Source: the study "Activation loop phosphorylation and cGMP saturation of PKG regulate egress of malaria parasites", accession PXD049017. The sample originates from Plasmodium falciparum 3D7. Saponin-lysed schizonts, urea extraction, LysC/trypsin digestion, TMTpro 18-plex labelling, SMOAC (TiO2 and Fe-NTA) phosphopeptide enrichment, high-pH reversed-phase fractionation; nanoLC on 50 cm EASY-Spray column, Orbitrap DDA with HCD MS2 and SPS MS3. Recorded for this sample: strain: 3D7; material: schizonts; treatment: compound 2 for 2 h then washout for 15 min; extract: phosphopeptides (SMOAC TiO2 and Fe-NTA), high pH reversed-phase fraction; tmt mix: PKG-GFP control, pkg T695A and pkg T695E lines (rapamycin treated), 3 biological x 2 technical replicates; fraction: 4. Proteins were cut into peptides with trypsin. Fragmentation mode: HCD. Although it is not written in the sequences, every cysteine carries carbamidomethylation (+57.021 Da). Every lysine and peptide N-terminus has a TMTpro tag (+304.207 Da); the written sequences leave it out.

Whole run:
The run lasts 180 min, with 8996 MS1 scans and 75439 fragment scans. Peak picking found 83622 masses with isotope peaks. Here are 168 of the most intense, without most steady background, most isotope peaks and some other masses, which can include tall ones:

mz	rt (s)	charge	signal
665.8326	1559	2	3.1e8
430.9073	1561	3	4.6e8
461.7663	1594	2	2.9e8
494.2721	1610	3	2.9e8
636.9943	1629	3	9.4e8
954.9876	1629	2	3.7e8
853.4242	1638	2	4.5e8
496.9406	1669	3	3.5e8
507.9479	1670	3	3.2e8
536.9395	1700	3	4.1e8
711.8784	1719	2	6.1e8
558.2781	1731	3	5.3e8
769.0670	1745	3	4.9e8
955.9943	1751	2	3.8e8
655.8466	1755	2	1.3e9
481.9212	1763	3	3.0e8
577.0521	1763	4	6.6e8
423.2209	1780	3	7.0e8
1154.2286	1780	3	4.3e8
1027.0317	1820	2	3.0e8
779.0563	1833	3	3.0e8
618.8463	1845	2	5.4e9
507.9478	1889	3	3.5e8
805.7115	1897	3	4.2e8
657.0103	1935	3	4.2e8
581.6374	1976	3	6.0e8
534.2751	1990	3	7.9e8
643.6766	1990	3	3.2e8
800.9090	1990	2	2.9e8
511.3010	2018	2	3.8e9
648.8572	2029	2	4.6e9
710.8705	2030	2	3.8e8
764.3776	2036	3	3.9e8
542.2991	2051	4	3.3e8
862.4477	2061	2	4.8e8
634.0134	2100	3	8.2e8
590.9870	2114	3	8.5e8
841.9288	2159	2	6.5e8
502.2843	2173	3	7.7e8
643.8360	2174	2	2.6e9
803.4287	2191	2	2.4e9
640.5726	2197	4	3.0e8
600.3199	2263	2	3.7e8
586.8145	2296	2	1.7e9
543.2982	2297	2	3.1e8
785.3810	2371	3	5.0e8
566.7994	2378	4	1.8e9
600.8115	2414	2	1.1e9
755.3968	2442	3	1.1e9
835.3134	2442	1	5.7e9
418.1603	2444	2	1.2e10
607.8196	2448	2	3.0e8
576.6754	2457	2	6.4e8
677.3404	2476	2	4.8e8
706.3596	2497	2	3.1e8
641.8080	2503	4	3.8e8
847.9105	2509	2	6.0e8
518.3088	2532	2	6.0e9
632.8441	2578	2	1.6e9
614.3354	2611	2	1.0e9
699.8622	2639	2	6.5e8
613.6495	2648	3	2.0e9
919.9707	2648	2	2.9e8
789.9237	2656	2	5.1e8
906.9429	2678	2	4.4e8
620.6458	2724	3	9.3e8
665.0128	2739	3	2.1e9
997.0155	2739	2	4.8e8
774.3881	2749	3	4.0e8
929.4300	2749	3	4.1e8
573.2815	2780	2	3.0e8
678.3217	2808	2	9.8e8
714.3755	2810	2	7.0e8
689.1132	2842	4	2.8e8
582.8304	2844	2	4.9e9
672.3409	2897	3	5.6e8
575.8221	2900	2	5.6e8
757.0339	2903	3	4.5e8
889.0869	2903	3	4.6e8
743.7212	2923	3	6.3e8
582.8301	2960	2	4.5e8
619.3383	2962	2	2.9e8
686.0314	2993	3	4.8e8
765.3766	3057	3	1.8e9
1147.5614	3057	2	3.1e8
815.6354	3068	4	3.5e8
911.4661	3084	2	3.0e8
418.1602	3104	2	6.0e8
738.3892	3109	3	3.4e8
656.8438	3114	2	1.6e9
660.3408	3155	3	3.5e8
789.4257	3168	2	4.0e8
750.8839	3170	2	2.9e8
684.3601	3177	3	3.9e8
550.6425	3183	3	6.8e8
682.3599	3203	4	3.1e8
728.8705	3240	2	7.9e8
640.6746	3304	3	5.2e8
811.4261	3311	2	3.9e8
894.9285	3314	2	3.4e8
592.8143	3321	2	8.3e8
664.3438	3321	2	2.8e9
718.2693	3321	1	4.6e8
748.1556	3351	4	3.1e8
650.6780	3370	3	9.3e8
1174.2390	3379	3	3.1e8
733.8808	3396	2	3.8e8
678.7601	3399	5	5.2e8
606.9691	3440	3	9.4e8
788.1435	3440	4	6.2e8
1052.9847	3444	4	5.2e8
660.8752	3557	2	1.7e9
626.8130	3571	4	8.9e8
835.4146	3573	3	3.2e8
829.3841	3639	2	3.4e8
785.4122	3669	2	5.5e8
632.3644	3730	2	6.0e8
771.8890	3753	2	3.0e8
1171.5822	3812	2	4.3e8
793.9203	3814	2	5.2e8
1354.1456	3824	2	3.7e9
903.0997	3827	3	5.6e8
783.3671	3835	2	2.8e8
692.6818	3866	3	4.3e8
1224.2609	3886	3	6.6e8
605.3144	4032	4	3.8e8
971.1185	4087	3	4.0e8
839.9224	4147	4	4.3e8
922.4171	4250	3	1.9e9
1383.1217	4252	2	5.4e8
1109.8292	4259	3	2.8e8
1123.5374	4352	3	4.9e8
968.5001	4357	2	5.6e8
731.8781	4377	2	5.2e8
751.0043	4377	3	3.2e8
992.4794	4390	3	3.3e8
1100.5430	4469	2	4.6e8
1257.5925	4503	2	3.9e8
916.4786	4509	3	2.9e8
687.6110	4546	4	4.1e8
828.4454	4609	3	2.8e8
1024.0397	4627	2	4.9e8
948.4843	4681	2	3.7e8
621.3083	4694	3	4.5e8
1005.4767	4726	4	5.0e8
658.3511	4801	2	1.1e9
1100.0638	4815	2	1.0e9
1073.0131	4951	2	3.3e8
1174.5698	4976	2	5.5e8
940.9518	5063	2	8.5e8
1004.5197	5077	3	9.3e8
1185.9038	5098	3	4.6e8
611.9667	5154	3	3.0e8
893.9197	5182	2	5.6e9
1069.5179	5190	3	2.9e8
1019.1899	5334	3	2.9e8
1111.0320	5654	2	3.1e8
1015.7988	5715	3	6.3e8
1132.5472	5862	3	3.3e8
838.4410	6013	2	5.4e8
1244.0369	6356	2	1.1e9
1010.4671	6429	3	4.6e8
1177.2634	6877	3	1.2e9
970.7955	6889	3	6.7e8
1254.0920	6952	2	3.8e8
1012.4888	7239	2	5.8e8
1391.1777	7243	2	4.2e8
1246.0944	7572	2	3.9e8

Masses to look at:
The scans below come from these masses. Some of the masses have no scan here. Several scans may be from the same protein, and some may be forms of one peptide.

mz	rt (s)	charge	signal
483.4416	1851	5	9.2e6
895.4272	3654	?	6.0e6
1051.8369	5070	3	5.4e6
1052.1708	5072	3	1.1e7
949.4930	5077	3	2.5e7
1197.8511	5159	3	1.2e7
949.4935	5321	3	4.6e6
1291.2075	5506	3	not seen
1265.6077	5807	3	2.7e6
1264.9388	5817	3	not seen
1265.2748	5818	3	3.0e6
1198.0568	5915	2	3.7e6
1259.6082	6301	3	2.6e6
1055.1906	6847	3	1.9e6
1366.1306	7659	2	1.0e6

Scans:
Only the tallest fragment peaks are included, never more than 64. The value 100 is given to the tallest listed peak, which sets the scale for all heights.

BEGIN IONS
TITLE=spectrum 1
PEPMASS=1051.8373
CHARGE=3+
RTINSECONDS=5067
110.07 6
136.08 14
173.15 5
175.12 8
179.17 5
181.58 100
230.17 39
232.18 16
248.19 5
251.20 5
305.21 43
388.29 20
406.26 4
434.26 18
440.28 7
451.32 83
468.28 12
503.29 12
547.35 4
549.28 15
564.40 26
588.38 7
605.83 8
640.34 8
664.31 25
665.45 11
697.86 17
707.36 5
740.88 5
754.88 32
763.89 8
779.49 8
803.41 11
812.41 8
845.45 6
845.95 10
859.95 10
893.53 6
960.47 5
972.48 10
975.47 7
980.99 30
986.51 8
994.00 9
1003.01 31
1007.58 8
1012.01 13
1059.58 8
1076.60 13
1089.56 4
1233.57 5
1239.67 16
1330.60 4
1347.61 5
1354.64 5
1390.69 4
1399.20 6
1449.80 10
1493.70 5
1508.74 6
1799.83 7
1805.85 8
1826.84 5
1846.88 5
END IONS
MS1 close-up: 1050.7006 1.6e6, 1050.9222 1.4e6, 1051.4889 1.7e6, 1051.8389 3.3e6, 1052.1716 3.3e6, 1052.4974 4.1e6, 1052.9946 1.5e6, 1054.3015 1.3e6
Top candidate: EDDNKS(+79.97)DNPLYS(+79.97)NNNTLK [firm, 99%]
Fragment ions: y1 at 451.32, cleaved tag at 305.21, b8-H3PO4++ at 754.88, y2 at 564.40, b3 at 664.31, b1 at 434.26, b7-H3PO4++ at 697.86, y8-H3PO4 at 1239.67, b2 at 549.28, imm Y at 136.08, y7-H3PO4 at 1076.60, y3 at 665.45, b9-H3PO4++ at 803.41, b10-H3PO4++ at 859.95, y10-H3PO4 at 1449.80, b5++ at 605.83, b6-H3PO4++ at 640.34, y6 at 1007.58, y4 at 779.49, b10-NH3 at 1799.83, b8-H3PO4 at 1508.74, y5 at 893.53, a1 at 406.26, internal NK at 547.35

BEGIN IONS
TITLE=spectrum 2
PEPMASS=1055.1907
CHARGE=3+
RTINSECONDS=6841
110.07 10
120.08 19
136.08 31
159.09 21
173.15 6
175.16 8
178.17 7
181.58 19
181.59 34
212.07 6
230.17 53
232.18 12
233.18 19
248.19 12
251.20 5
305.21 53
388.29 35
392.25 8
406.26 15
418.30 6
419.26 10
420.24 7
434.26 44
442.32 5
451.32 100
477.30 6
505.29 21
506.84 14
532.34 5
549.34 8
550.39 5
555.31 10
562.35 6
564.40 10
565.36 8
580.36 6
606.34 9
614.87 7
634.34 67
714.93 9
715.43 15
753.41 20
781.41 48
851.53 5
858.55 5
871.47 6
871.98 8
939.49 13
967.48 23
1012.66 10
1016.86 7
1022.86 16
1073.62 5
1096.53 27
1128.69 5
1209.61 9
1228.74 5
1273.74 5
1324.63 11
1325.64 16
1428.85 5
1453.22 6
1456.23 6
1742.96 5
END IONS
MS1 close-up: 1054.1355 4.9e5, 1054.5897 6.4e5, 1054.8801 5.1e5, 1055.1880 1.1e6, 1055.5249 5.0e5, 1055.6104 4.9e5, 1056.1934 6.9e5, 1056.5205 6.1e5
Top candidate: EAEFWELDES(+79.97)DSLTDEKK [firm, 98%]
Fragment ions: y1 at 451.32, b3 at 634.34, cleaved tag at 305.21, b4 at 781.41, b1 at 434.26, b6 at 1096.53, b5 at 967.48, b2 at 505.29, imm W at 159.09, a4 at 753.41, imm F at 120.08, b8 isotope at 1325.64, a1 at 406.26, y3++ at 506.84, a5 at 939.49, b8 at 1324.63, y3 at 1012.66, b7 at 1209.61, a3 at 606.34, y7++ at 714.93, y10-H3PO4++ isotope at 871.98, y5++ at 614.87, y10-H3PO4++ at 871.47, internal EK at 562.35, a2 at 477.30, y2++ at 442.32, y5 at 1228.74, y7 at 1428.85

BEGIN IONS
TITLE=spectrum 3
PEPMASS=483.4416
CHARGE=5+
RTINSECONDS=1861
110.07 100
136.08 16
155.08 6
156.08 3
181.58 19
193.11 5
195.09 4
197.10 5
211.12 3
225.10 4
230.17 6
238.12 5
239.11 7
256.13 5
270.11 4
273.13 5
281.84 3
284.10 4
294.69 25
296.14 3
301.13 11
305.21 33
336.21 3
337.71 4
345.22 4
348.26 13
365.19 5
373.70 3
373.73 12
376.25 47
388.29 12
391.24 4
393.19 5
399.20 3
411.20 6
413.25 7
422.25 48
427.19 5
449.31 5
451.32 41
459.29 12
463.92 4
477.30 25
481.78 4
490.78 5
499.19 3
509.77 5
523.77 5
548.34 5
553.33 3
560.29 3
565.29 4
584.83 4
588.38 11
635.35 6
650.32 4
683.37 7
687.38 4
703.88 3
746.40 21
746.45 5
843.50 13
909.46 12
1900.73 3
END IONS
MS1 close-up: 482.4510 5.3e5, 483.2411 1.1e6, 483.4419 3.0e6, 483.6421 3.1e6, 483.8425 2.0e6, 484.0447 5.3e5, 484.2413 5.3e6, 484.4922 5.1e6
Top candidate: no reliable match

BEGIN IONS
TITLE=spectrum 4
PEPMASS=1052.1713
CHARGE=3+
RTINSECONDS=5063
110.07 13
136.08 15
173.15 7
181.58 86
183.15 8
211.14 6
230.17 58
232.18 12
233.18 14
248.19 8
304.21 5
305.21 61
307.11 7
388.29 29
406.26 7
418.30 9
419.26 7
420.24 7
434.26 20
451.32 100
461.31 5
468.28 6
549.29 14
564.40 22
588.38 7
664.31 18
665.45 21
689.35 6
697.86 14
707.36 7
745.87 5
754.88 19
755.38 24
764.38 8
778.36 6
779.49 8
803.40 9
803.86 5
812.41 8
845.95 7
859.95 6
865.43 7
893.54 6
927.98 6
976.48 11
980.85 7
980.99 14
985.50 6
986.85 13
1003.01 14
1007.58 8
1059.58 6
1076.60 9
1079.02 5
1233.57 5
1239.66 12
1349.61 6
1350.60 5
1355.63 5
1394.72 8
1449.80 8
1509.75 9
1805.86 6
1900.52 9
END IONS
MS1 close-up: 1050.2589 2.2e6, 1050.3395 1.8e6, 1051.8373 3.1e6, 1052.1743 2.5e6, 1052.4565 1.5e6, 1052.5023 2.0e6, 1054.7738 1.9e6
Top candidate: EDDNKS(+79.97)DNPLYS(+79.97)NNNTLK with an M+1 precursor [firm, 99%]
Fragment ions: y1 at 451.32, cleaved tag at 305.21, b8-H3PO4++ isotope at 755.38, y2 at 564.40, y3 at 665.45, b1 at 434.26, b8-H3PO4++ at 754.88, b3 at 664.31, imm Y at 136.08, b2 at 549.29, b7-H3PO4++ at 697.86, y8-H3PO4 at 1239.66, b9-H3PO4++ at 803.40, y7-H3PO4 at 1076.60, y10-H3PO4 at 1449.80, y6 at 1007.58, y4 at 779.49, b7-H3PO4 at 1394.72, a1 at 406.26, y5 at 893.54, b10-H3PO4++ at 859.95, b4 at 778.36, b8++ at 803.86

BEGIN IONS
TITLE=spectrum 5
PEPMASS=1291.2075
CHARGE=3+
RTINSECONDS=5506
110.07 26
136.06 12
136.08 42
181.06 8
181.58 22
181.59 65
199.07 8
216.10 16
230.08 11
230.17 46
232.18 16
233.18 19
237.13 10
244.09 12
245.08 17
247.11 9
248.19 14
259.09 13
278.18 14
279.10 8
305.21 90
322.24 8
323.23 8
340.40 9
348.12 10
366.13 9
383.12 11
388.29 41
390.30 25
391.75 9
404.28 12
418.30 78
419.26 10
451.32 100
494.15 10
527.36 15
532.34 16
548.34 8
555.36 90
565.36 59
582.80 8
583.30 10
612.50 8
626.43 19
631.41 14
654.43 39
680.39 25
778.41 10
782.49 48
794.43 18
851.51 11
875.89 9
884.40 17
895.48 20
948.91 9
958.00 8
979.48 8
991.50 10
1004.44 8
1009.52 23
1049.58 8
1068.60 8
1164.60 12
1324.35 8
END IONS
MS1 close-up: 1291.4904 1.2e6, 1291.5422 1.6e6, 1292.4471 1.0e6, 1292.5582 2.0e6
Top candidate: no peptide assigned

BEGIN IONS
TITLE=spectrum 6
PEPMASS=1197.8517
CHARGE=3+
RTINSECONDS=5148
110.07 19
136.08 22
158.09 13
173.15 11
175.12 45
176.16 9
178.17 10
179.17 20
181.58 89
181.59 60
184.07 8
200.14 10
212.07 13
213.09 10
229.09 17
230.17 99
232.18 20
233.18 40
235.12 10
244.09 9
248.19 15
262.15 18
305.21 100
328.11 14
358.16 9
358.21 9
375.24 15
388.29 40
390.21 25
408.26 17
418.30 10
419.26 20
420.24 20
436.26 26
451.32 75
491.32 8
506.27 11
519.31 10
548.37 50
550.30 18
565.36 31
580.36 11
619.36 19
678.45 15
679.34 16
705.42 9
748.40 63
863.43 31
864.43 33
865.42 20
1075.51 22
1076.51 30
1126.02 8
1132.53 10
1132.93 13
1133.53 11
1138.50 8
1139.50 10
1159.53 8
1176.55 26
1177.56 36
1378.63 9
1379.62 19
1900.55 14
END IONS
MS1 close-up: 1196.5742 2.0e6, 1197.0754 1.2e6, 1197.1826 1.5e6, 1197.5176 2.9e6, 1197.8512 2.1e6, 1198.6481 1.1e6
Top candidate: unidentified

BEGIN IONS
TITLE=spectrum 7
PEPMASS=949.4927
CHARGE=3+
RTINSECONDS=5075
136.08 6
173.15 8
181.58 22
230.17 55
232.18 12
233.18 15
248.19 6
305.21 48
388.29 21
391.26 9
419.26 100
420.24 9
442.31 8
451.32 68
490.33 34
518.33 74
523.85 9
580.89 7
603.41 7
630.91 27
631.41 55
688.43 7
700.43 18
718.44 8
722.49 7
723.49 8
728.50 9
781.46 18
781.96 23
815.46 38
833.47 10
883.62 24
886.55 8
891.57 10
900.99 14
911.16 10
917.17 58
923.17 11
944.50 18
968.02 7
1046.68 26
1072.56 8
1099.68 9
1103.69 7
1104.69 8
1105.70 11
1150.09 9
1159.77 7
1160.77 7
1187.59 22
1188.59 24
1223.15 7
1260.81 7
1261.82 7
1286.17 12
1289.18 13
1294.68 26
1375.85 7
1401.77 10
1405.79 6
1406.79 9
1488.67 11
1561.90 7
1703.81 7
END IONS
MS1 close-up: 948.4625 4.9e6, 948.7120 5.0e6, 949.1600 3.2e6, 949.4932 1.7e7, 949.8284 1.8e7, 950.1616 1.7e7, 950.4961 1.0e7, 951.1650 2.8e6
Top candidate: NVIS(+79.97)DEQDGEDTLYKK [firm, 99%]
Fragment ions: b1 at 419.26, b2 at 518.33, y1 at 451.32, b3 at 631.41, cleaved tag at 305.21, b5-H3PO4 at 815.46, a2 at 490.33, y5++ at 630.91, y3 at 1046.68, b8-H3PO4 isotope at 1188.59, y2 at 883.62, y8++ isotope at 781.96, b8-H3PO4 at 1187.59, b6-H3PO4 at 944.50, y8++ at 781.46, b4-H3PO4 at 700.43, b11-H3PO4 at 1488.67, y3++ at 523.85, a1 at 391.26, b7-H3PO4 at 1072.56, y2++ at 442.31, y8 at 1561.90, a3 at 603.41, y4 isotope at 1160.77, y4 at 1159.77, y5 isotope at 1261.82, y5 at 1260.81, y6++ at 688.43, y6 at 1375.85, imm Y at 136.08

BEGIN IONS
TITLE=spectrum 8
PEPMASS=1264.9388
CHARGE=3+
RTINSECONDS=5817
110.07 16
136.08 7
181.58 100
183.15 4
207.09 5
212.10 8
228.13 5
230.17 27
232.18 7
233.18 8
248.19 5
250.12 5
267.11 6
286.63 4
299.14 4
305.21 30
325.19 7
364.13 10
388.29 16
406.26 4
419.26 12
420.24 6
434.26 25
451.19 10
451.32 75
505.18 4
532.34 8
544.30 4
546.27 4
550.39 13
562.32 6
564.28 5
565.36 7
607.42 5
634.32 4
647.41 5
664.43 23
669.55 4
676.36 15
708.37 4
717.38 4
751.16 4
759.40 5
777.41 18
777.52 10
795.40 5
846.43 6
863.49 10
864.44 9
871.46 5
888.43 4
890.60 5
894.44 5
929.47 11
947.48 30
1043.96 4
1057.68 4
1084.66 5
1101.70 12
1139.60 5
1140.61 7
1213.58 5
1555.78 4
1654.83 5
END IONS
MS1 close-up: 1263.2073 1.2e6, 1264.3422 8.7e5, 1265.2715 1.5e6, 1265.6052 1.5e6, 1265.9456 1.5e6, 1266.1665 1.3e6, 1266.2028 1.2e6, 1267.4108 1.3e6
Top candidate: EQNTST(+79.97)PLPSHEIQTESM(+15.99)NS(+79.97)PNLLNVK [tentative, 45%]; EQNTST(+79.97)PLPSHEIQTES(+79.97)M(+15.99)NSPNLLNVK [speculative, 10%]; EQNTST(+79.97)PLPS(+79.97)HEIQTESM(+15.99)NSPNLLNVK [speculative, 10%]; EQNTST(+79.97)PLPSHEIQT(+79.97)ESM(+15.99)NSPNLLNVK [speculative, 5%]
Positional isomers that this scan does not fully resolve.
Fragment ions (first sequence): y1 at 451.32, b6-H3PO4 at 947.48, cleaved tag at 305.21, b1 at 434.26, y3 at 664.43, b4 at 777.41, imm H at 110.07, b3 at 676.36, y2 at 550.39, y7 at 1101.70, y4 at 777.52, internal PSHE at 451.19, b5 at 864.44, internal PN at 212.10, internal PNL at 325.19, internal HE at 267.11, b5-H2O at 846.43, b2 at 562.32, internal PSHEI at 564.28, y3-NH3 at 647.41, b4-H2O at 759.40, y7-NH3 at 1084.66, internal NL at 228.13, y5 at 890.60, a1 at 406.26

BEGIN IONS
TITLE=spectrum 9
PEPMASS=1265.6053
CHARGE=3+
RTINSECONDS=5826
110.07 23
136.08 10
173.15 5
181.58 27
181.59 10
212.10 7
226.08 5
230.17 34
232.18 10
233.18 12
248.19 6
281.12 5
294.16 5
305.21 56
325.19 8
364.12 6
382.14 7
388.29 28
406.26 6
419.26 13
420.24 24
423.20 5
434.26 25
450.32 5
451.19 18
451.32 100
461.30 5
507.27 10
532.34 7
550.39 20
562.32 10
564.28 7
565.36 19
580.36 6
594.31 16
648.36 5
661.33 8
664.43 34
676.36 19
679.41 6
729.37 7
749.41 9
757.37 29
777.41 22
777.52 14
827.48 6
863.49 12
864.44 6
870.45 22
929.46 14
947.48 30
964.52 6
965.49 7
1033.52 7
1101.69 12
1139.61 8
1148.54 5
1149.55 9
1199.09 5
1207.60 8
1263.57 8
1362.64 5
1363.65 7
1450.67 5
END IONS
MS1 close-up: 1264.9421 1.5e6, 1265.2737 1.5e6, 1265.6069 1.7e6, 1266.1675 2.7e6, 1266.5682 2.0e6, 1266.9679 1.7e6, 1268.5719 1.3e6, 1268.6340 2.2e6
Top candidate: EQNTSTPLPS(+79.97)HEIQTESM(+15.99)NS(+79.97)PNLLNVK with an M+2 precursor [speculative, 30%]; EQNTSTPLPSHEIQTES(+79.97)M(+15.99)NS(+79.97)PNLLNVK with an M+2 precursor [speculative, 20%]; EQNTSTPLPSHEIQT(+79.97)ESM(+15.99)NS(+79.97)PNLLNVK with an M+2 precursor [speculative, 10%]; EQNTSTPLPS(+79.97)HEIQTES(+79.97)M(+15.99)NSPNLLNVK with an M+2 precursor [speculative, 10%]
Positional isomers that this scan does not fully resolve.
Fragment ions (first sequence): y1 at 451.32, cleaved tag at 305.21, y3 at 664.43, b6-H2O at 947.48, b1 at 434.26, imm H at 110.07, b4 at 777.41, y2 at 550.39, b3 at 676.36, y4 at 777.52, y7 at 1101.69, b2 at 562.32, a4 at 749.41, internal PNL at 325.19, b6 at 965.49, b5 at 864.44, a1 at 406.26, a3 at 648.36

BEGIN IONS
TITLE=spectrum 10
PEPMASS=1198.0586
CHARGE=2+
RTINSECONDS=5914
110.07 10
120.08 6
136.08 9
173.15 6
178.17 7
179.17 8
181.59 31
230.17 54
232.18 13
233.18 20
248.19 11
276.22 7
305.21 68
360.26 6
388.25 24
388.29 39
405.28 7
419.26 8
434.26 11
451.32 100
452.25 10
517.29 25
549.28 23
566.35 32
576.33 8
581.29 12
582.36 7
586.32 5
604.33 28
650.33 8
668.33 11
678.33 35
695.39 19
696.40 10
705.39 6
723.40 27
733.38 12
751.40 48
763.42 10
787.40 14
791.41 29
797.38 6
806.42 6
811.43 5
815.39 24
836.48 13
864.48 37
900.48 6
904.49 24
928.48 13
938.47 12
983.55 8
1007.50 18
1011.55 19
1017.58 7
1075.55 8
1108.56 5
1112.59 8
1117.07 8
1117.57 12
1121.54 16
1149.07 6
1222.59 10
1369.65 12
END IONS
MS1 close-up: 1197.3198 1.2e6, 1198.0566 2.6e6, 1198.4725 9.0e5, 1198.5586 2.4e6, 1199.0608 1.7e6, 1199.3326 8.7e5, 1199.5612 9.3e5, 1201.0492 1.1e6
Top candidate: M(+15.99)ESFIFTNS(+79.97)NEEDK [firm, 98%]
Fragment ions: y1 at 451.32, cleaved tag at 305.21, b4-CH4SO at 751.40, b5-CH4SO at 864.48, y2 at 566.35, b3-CH4SO at 604.33, b2-CH4SO at 517.29, b4 at 815.39, y3 at 695.39, b6-CH4SO at 1011.55, y6-H3PO4 at 1007.50, y7-H3PO4 at 1121.54, a4 at 787.40, b5 at 928.48, y9-H3PO4 at 1369.65, b2 at 581.29, y5 at 938.47, b3 at 668.33, b1 at 452.25, y8-H3PO4 at 1222.59, b7-CH4SO at 1112.59, b6 at 1075.55, a5 at 900.48, b4-H2O at 797.38, imm F at 120.08, parent-H3PO4++ at 1149.07, y4-H2O at 806.42

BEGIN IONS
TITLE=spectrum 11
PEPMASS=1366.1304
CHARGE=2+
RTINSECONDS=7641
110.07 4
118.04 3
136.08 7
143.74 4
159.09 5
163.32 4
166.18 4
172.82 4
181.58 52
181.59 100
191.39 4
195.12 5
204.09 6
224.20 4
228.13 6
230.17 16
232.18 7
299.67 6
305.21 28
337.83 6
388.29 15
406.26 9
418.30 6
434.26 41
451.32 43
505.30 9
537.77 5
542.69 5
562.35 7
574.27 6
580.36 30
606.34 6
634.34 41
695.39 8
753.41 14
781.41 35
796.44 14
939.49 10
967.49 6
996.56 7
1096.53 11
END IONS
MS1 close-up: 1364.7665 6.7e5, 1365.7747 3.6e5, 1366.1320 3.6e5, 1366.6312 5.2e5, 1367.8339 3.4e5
Relative to scan 2, the neutral mass is about 432.30 Da lighter. The peaks in common include scan 2's b1, b2, b3, b4, b5, b6 and y1. Shifted by that mass: scan 2's y3 to 580.36 (y2 here), y5 to 796.44 (y4 here), y7 to 996.56 (y6 here).
Top candidate: EAEFWELDES(+79.97)DSLTDEK [good, 95%]
Fragment ions: y1 at 451.32, b3 at 634.34, b1 at 434.26, b4 at 781.41, y2 at 580.36, cleaved tag at 305.21, a4 at 753.41, y4 at 796.44, b6 at 1096.53, a5 at 939.49, b2 at 505.30, a1 at 406.26, y3 at 695.39, y6 at 996.56, y2-H2O at 562.35, b5 at 967.49, a3 at 606.34, imm W at 159.09

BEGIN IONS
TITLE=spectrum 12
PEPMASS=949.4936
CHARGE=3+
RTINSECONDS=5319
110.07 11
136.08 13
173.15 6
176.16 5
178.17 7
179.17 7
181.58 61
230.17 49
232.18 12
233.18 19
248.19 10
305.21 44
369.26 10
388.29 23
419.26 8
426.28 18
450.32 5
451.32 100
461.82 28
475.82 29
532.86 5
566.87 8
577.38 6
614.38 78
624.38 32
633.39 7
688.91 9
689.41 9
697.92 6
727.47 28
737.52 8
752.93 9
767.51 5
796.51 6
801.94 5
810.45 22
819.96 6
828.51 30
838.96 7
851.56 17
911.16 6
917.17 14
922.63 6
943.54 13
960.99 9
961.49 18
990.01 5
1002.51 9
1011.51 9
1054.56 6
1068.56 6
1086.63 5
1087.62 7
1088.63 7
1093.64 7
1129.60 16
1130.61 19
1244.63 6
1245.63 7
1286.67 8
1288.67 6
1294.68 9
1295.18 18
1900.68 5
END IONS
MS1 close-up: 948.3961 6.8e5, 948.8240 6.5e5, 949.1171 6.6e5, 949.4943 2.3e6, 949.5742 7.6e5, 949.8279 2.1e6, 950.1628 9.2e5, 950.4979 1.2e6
Top candidate: KNVIS(+79.97)DEQDGEDTLYK [firm, 99%]
Fragment ions: y1 at 451.32, y2 at 614.38, cleaved tag at 305.21, b6-H3PO4++ at 624.38, y4 at 828.51, b3++ at 475.82, y3 at 727.47, b9-H3PO4++ at 810.45, y7 isotope at 1130.61, b12-H3PO4++ isotope at 961.49, b2++ at 426.28, b2 at 851.56, y7 at 1129.60, y5 at 943.54, imm Y at 136.08, b1++ at 369.26, b7-H3PO4++ isotope at 689.41, b8-H3PO4++ at 752.93, b13-H3PO4++ at 1011.51, b12-H3PO4++ at 960.99, b7-H3PO4++ at 688.91, b5-H3PO4++ at 566.87, b1 at 737.52, b10-H3PO4++ at 838.96, y8 isotope at 1245.63, a3 at 922.63, y8 at 1244.63

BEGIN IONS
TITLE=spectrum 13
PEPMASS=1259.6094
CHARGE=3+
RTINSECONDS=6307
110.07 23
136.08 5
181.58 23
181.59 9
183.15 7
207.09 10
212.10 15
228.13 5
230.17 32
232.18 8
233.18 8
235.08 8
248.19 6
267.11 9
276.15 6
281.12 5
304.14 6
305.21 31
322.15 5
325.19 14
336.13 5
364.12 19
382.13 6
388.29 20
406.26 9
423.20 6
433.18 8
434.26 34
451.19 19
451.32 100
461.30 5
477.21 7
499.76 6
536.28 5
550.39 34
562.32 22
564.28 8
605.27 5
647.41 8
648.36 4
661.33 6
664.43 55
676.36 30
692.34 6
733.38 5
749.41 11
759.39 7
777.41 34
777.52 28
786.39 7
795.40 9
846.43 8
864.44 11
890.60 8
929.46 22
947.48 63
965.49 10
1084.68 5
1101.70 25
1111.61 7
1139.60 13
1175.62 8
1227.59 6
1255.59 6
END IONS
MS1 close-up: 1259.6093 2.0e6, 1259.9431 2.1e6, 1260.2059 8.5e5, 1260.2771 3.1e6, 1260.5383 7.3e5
Top candidate: EQNTSTPLPS(+79.97)HEIQTESMNS(+79.97)PNLLNVK [speculative, 35%]; EQNTSTPLPSHEIQTES(+79.97)MNS(+79.97)PNLLNVK [speculative, 25%]; EQNTSTPLPSHEIQT(+79.97)ESMNS(+79.97)PNLLNVK [speculative, 10%]; EQNTSTPLPS(+79.97)HEIQTES(+79.97)MNSPNLLNVK [speculative, 10%]
Positional isomers that this scan does not fully resolve.
Fragment ions (first sequence): y1 at 451.32, b6-H2O at 947.48, y3 at 664.43, b1 at 434.26, b4 at 777.41, y2 at 550.39, cleaved tag at 305.21, b3 at 676.36, y4 at 777.52, y7 at 1101.70, imm H at 110.07, b2 at 562.32, internal PN at 212.10, internal PNL at 325.19, b5 at 864.44, a4 at 749.41, b6 at 965.49, internal HE at 267.11, a1 at 406.26, b8 at 1175.62, y3-NH3 at 647.41, y5 at 890.60, b5-H2O at 846.43, b4-H2O at 759.39, internal NL at 228.13, y7-NH3 at 1084.68, a3 at 648.36

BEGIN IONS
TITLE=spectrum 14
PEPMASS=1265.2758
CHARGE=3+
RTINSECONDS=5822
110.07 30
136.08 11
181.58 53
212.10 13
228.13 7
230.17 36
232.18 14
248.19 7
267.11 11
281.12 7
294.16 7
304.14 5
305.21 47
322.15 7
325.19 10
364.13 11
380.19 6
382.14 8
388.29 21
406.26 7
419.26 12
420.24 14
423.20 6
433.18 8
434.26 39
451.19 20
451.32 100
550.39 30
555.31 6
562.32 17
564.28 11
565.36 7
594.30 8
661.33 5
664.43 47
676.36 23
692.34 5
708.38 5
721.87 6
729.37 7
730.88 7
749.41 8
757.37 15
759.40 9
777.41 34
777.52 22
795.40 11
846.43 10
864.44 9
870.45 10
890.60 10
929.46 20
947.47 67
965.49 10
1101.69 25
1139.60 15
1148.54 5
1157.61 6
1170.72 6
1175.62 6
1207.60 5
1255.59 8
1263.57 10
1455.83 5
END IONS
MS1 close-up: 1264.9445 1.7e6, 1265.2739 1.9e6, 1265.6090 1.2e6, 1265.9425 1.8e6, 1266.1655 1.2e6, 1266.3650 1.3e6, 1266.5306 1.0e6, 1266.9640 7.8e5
Top candidate: EQNTSTPLPS(+79.97)HEIQTESM(+15.99)NS(+79.97)PNLLNVK with an M+1 precursor [tentative, 50%]; EQNTSTPLPSHEIQTES(+79.97)M(+15.99)NS(+79.97)PNLLNVK with an M+1 precursor [speculative, 20%]; EQNTST(+79.97)PLPSHEIQTESM(+15.99)NS(+79.97)PNLLNVK with an M+1 precursor [speculative, 10%]; EQNTSTPLPSHEIQT(+79.97)ESM(+15.99)NS(+79.97)PNLLNVK with an M+1 precursor [speculative, 10%]
Positional isomers that this scan does not fully resolve.
Fragment ions (first sequence): y1 at 451.32, b6-H2O at 947.47, y3 at 664.43, cleaved tag at 305.21, b1 at 434.26, b4 at 777.41, y2 at 550.39, imm H at 110.07, y7 at 1101.69, b3 at 676.36, y4 at 777.52, b2 at 562.32, internal PN at 212.10, internal HE at 267.11, b5-H2O at 846.43, y5 at 890.60, b6 at 965.49, internal PNL at 325.19, b4-H2O at 759.40, b5 at 864.44, a4 at 749.41, internal NL at 228.13, a1 at 406.26, b8-H2O at 1157.61, y8-H3PO4 at 1170.72, b8 at 1175.62, internal HEI at 380.19

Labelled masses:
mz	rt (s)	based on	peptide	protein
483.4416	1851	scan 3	unknown	-
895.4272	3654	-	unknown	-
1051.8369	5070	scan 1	EDDNKS(+79.97)DNPLYS(+79.97)NNNTLK	PFD1115c
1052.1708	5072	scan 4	EDDNKS(+79.97)DNPLYS(+79.97)NNNTLK with an M+1 precursor	PFD1115c
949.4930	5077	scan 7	NVIS(+79.97)DEQDGEDTLYKK	PFD1115c
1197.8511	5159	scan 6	unknown	-
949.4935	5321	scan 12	KNVIS(+79.97)DEQDGEDTLYK	PFD1115c
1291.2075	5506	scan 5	unknown	-
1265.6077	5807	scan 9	EQNTSTPLPS(+79.97)HEIQTESM(+15.99)NS(+79.97)PNLLNVK with an M+2 precursor (only a guess)	PFD1115c, if the peptide is right
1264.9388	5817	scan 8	EQNTST(+79.97)PLPSHEIQTESM(+15.99)NS(+79.97)PNLLNVK (only a guess)	PFD1115c, if the peptide is right
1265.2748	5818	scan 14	EQNTSTPLPS(+79.97)HEIQTESM(+15.99)NS(+79.97)PNLLNVK with an M+1 precursor (site uncertain)	PFD1115c
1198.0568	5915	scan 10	M(+15.99)ESFIFTNS(+79.97)NEEDK	PFD1115c
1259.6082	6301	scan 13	EQNTSTPLPS(+79.97)HEIQTESMNS(+79.97)PNLLNVK (site uncertain)	PFD1115c
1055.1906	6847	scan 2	EAEFWELDES(+79.97)DSLTDEKK	PFD1115c
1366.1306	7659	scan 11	EAEFWELDES(+79.97)DSLTDEK	PFD1115c

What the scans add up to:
- Scans 1, 2, 4, 7, 10, 11, 12, 13 and 14: 7 peptides of Uncharacterized protein PFD1115c (PFD1115c, Q8IFN0). These scans cover residues 339-352, 369-413, 673-689 and 1424-1441 of its 1612 residues. Scans 8 and 9 may belong here too.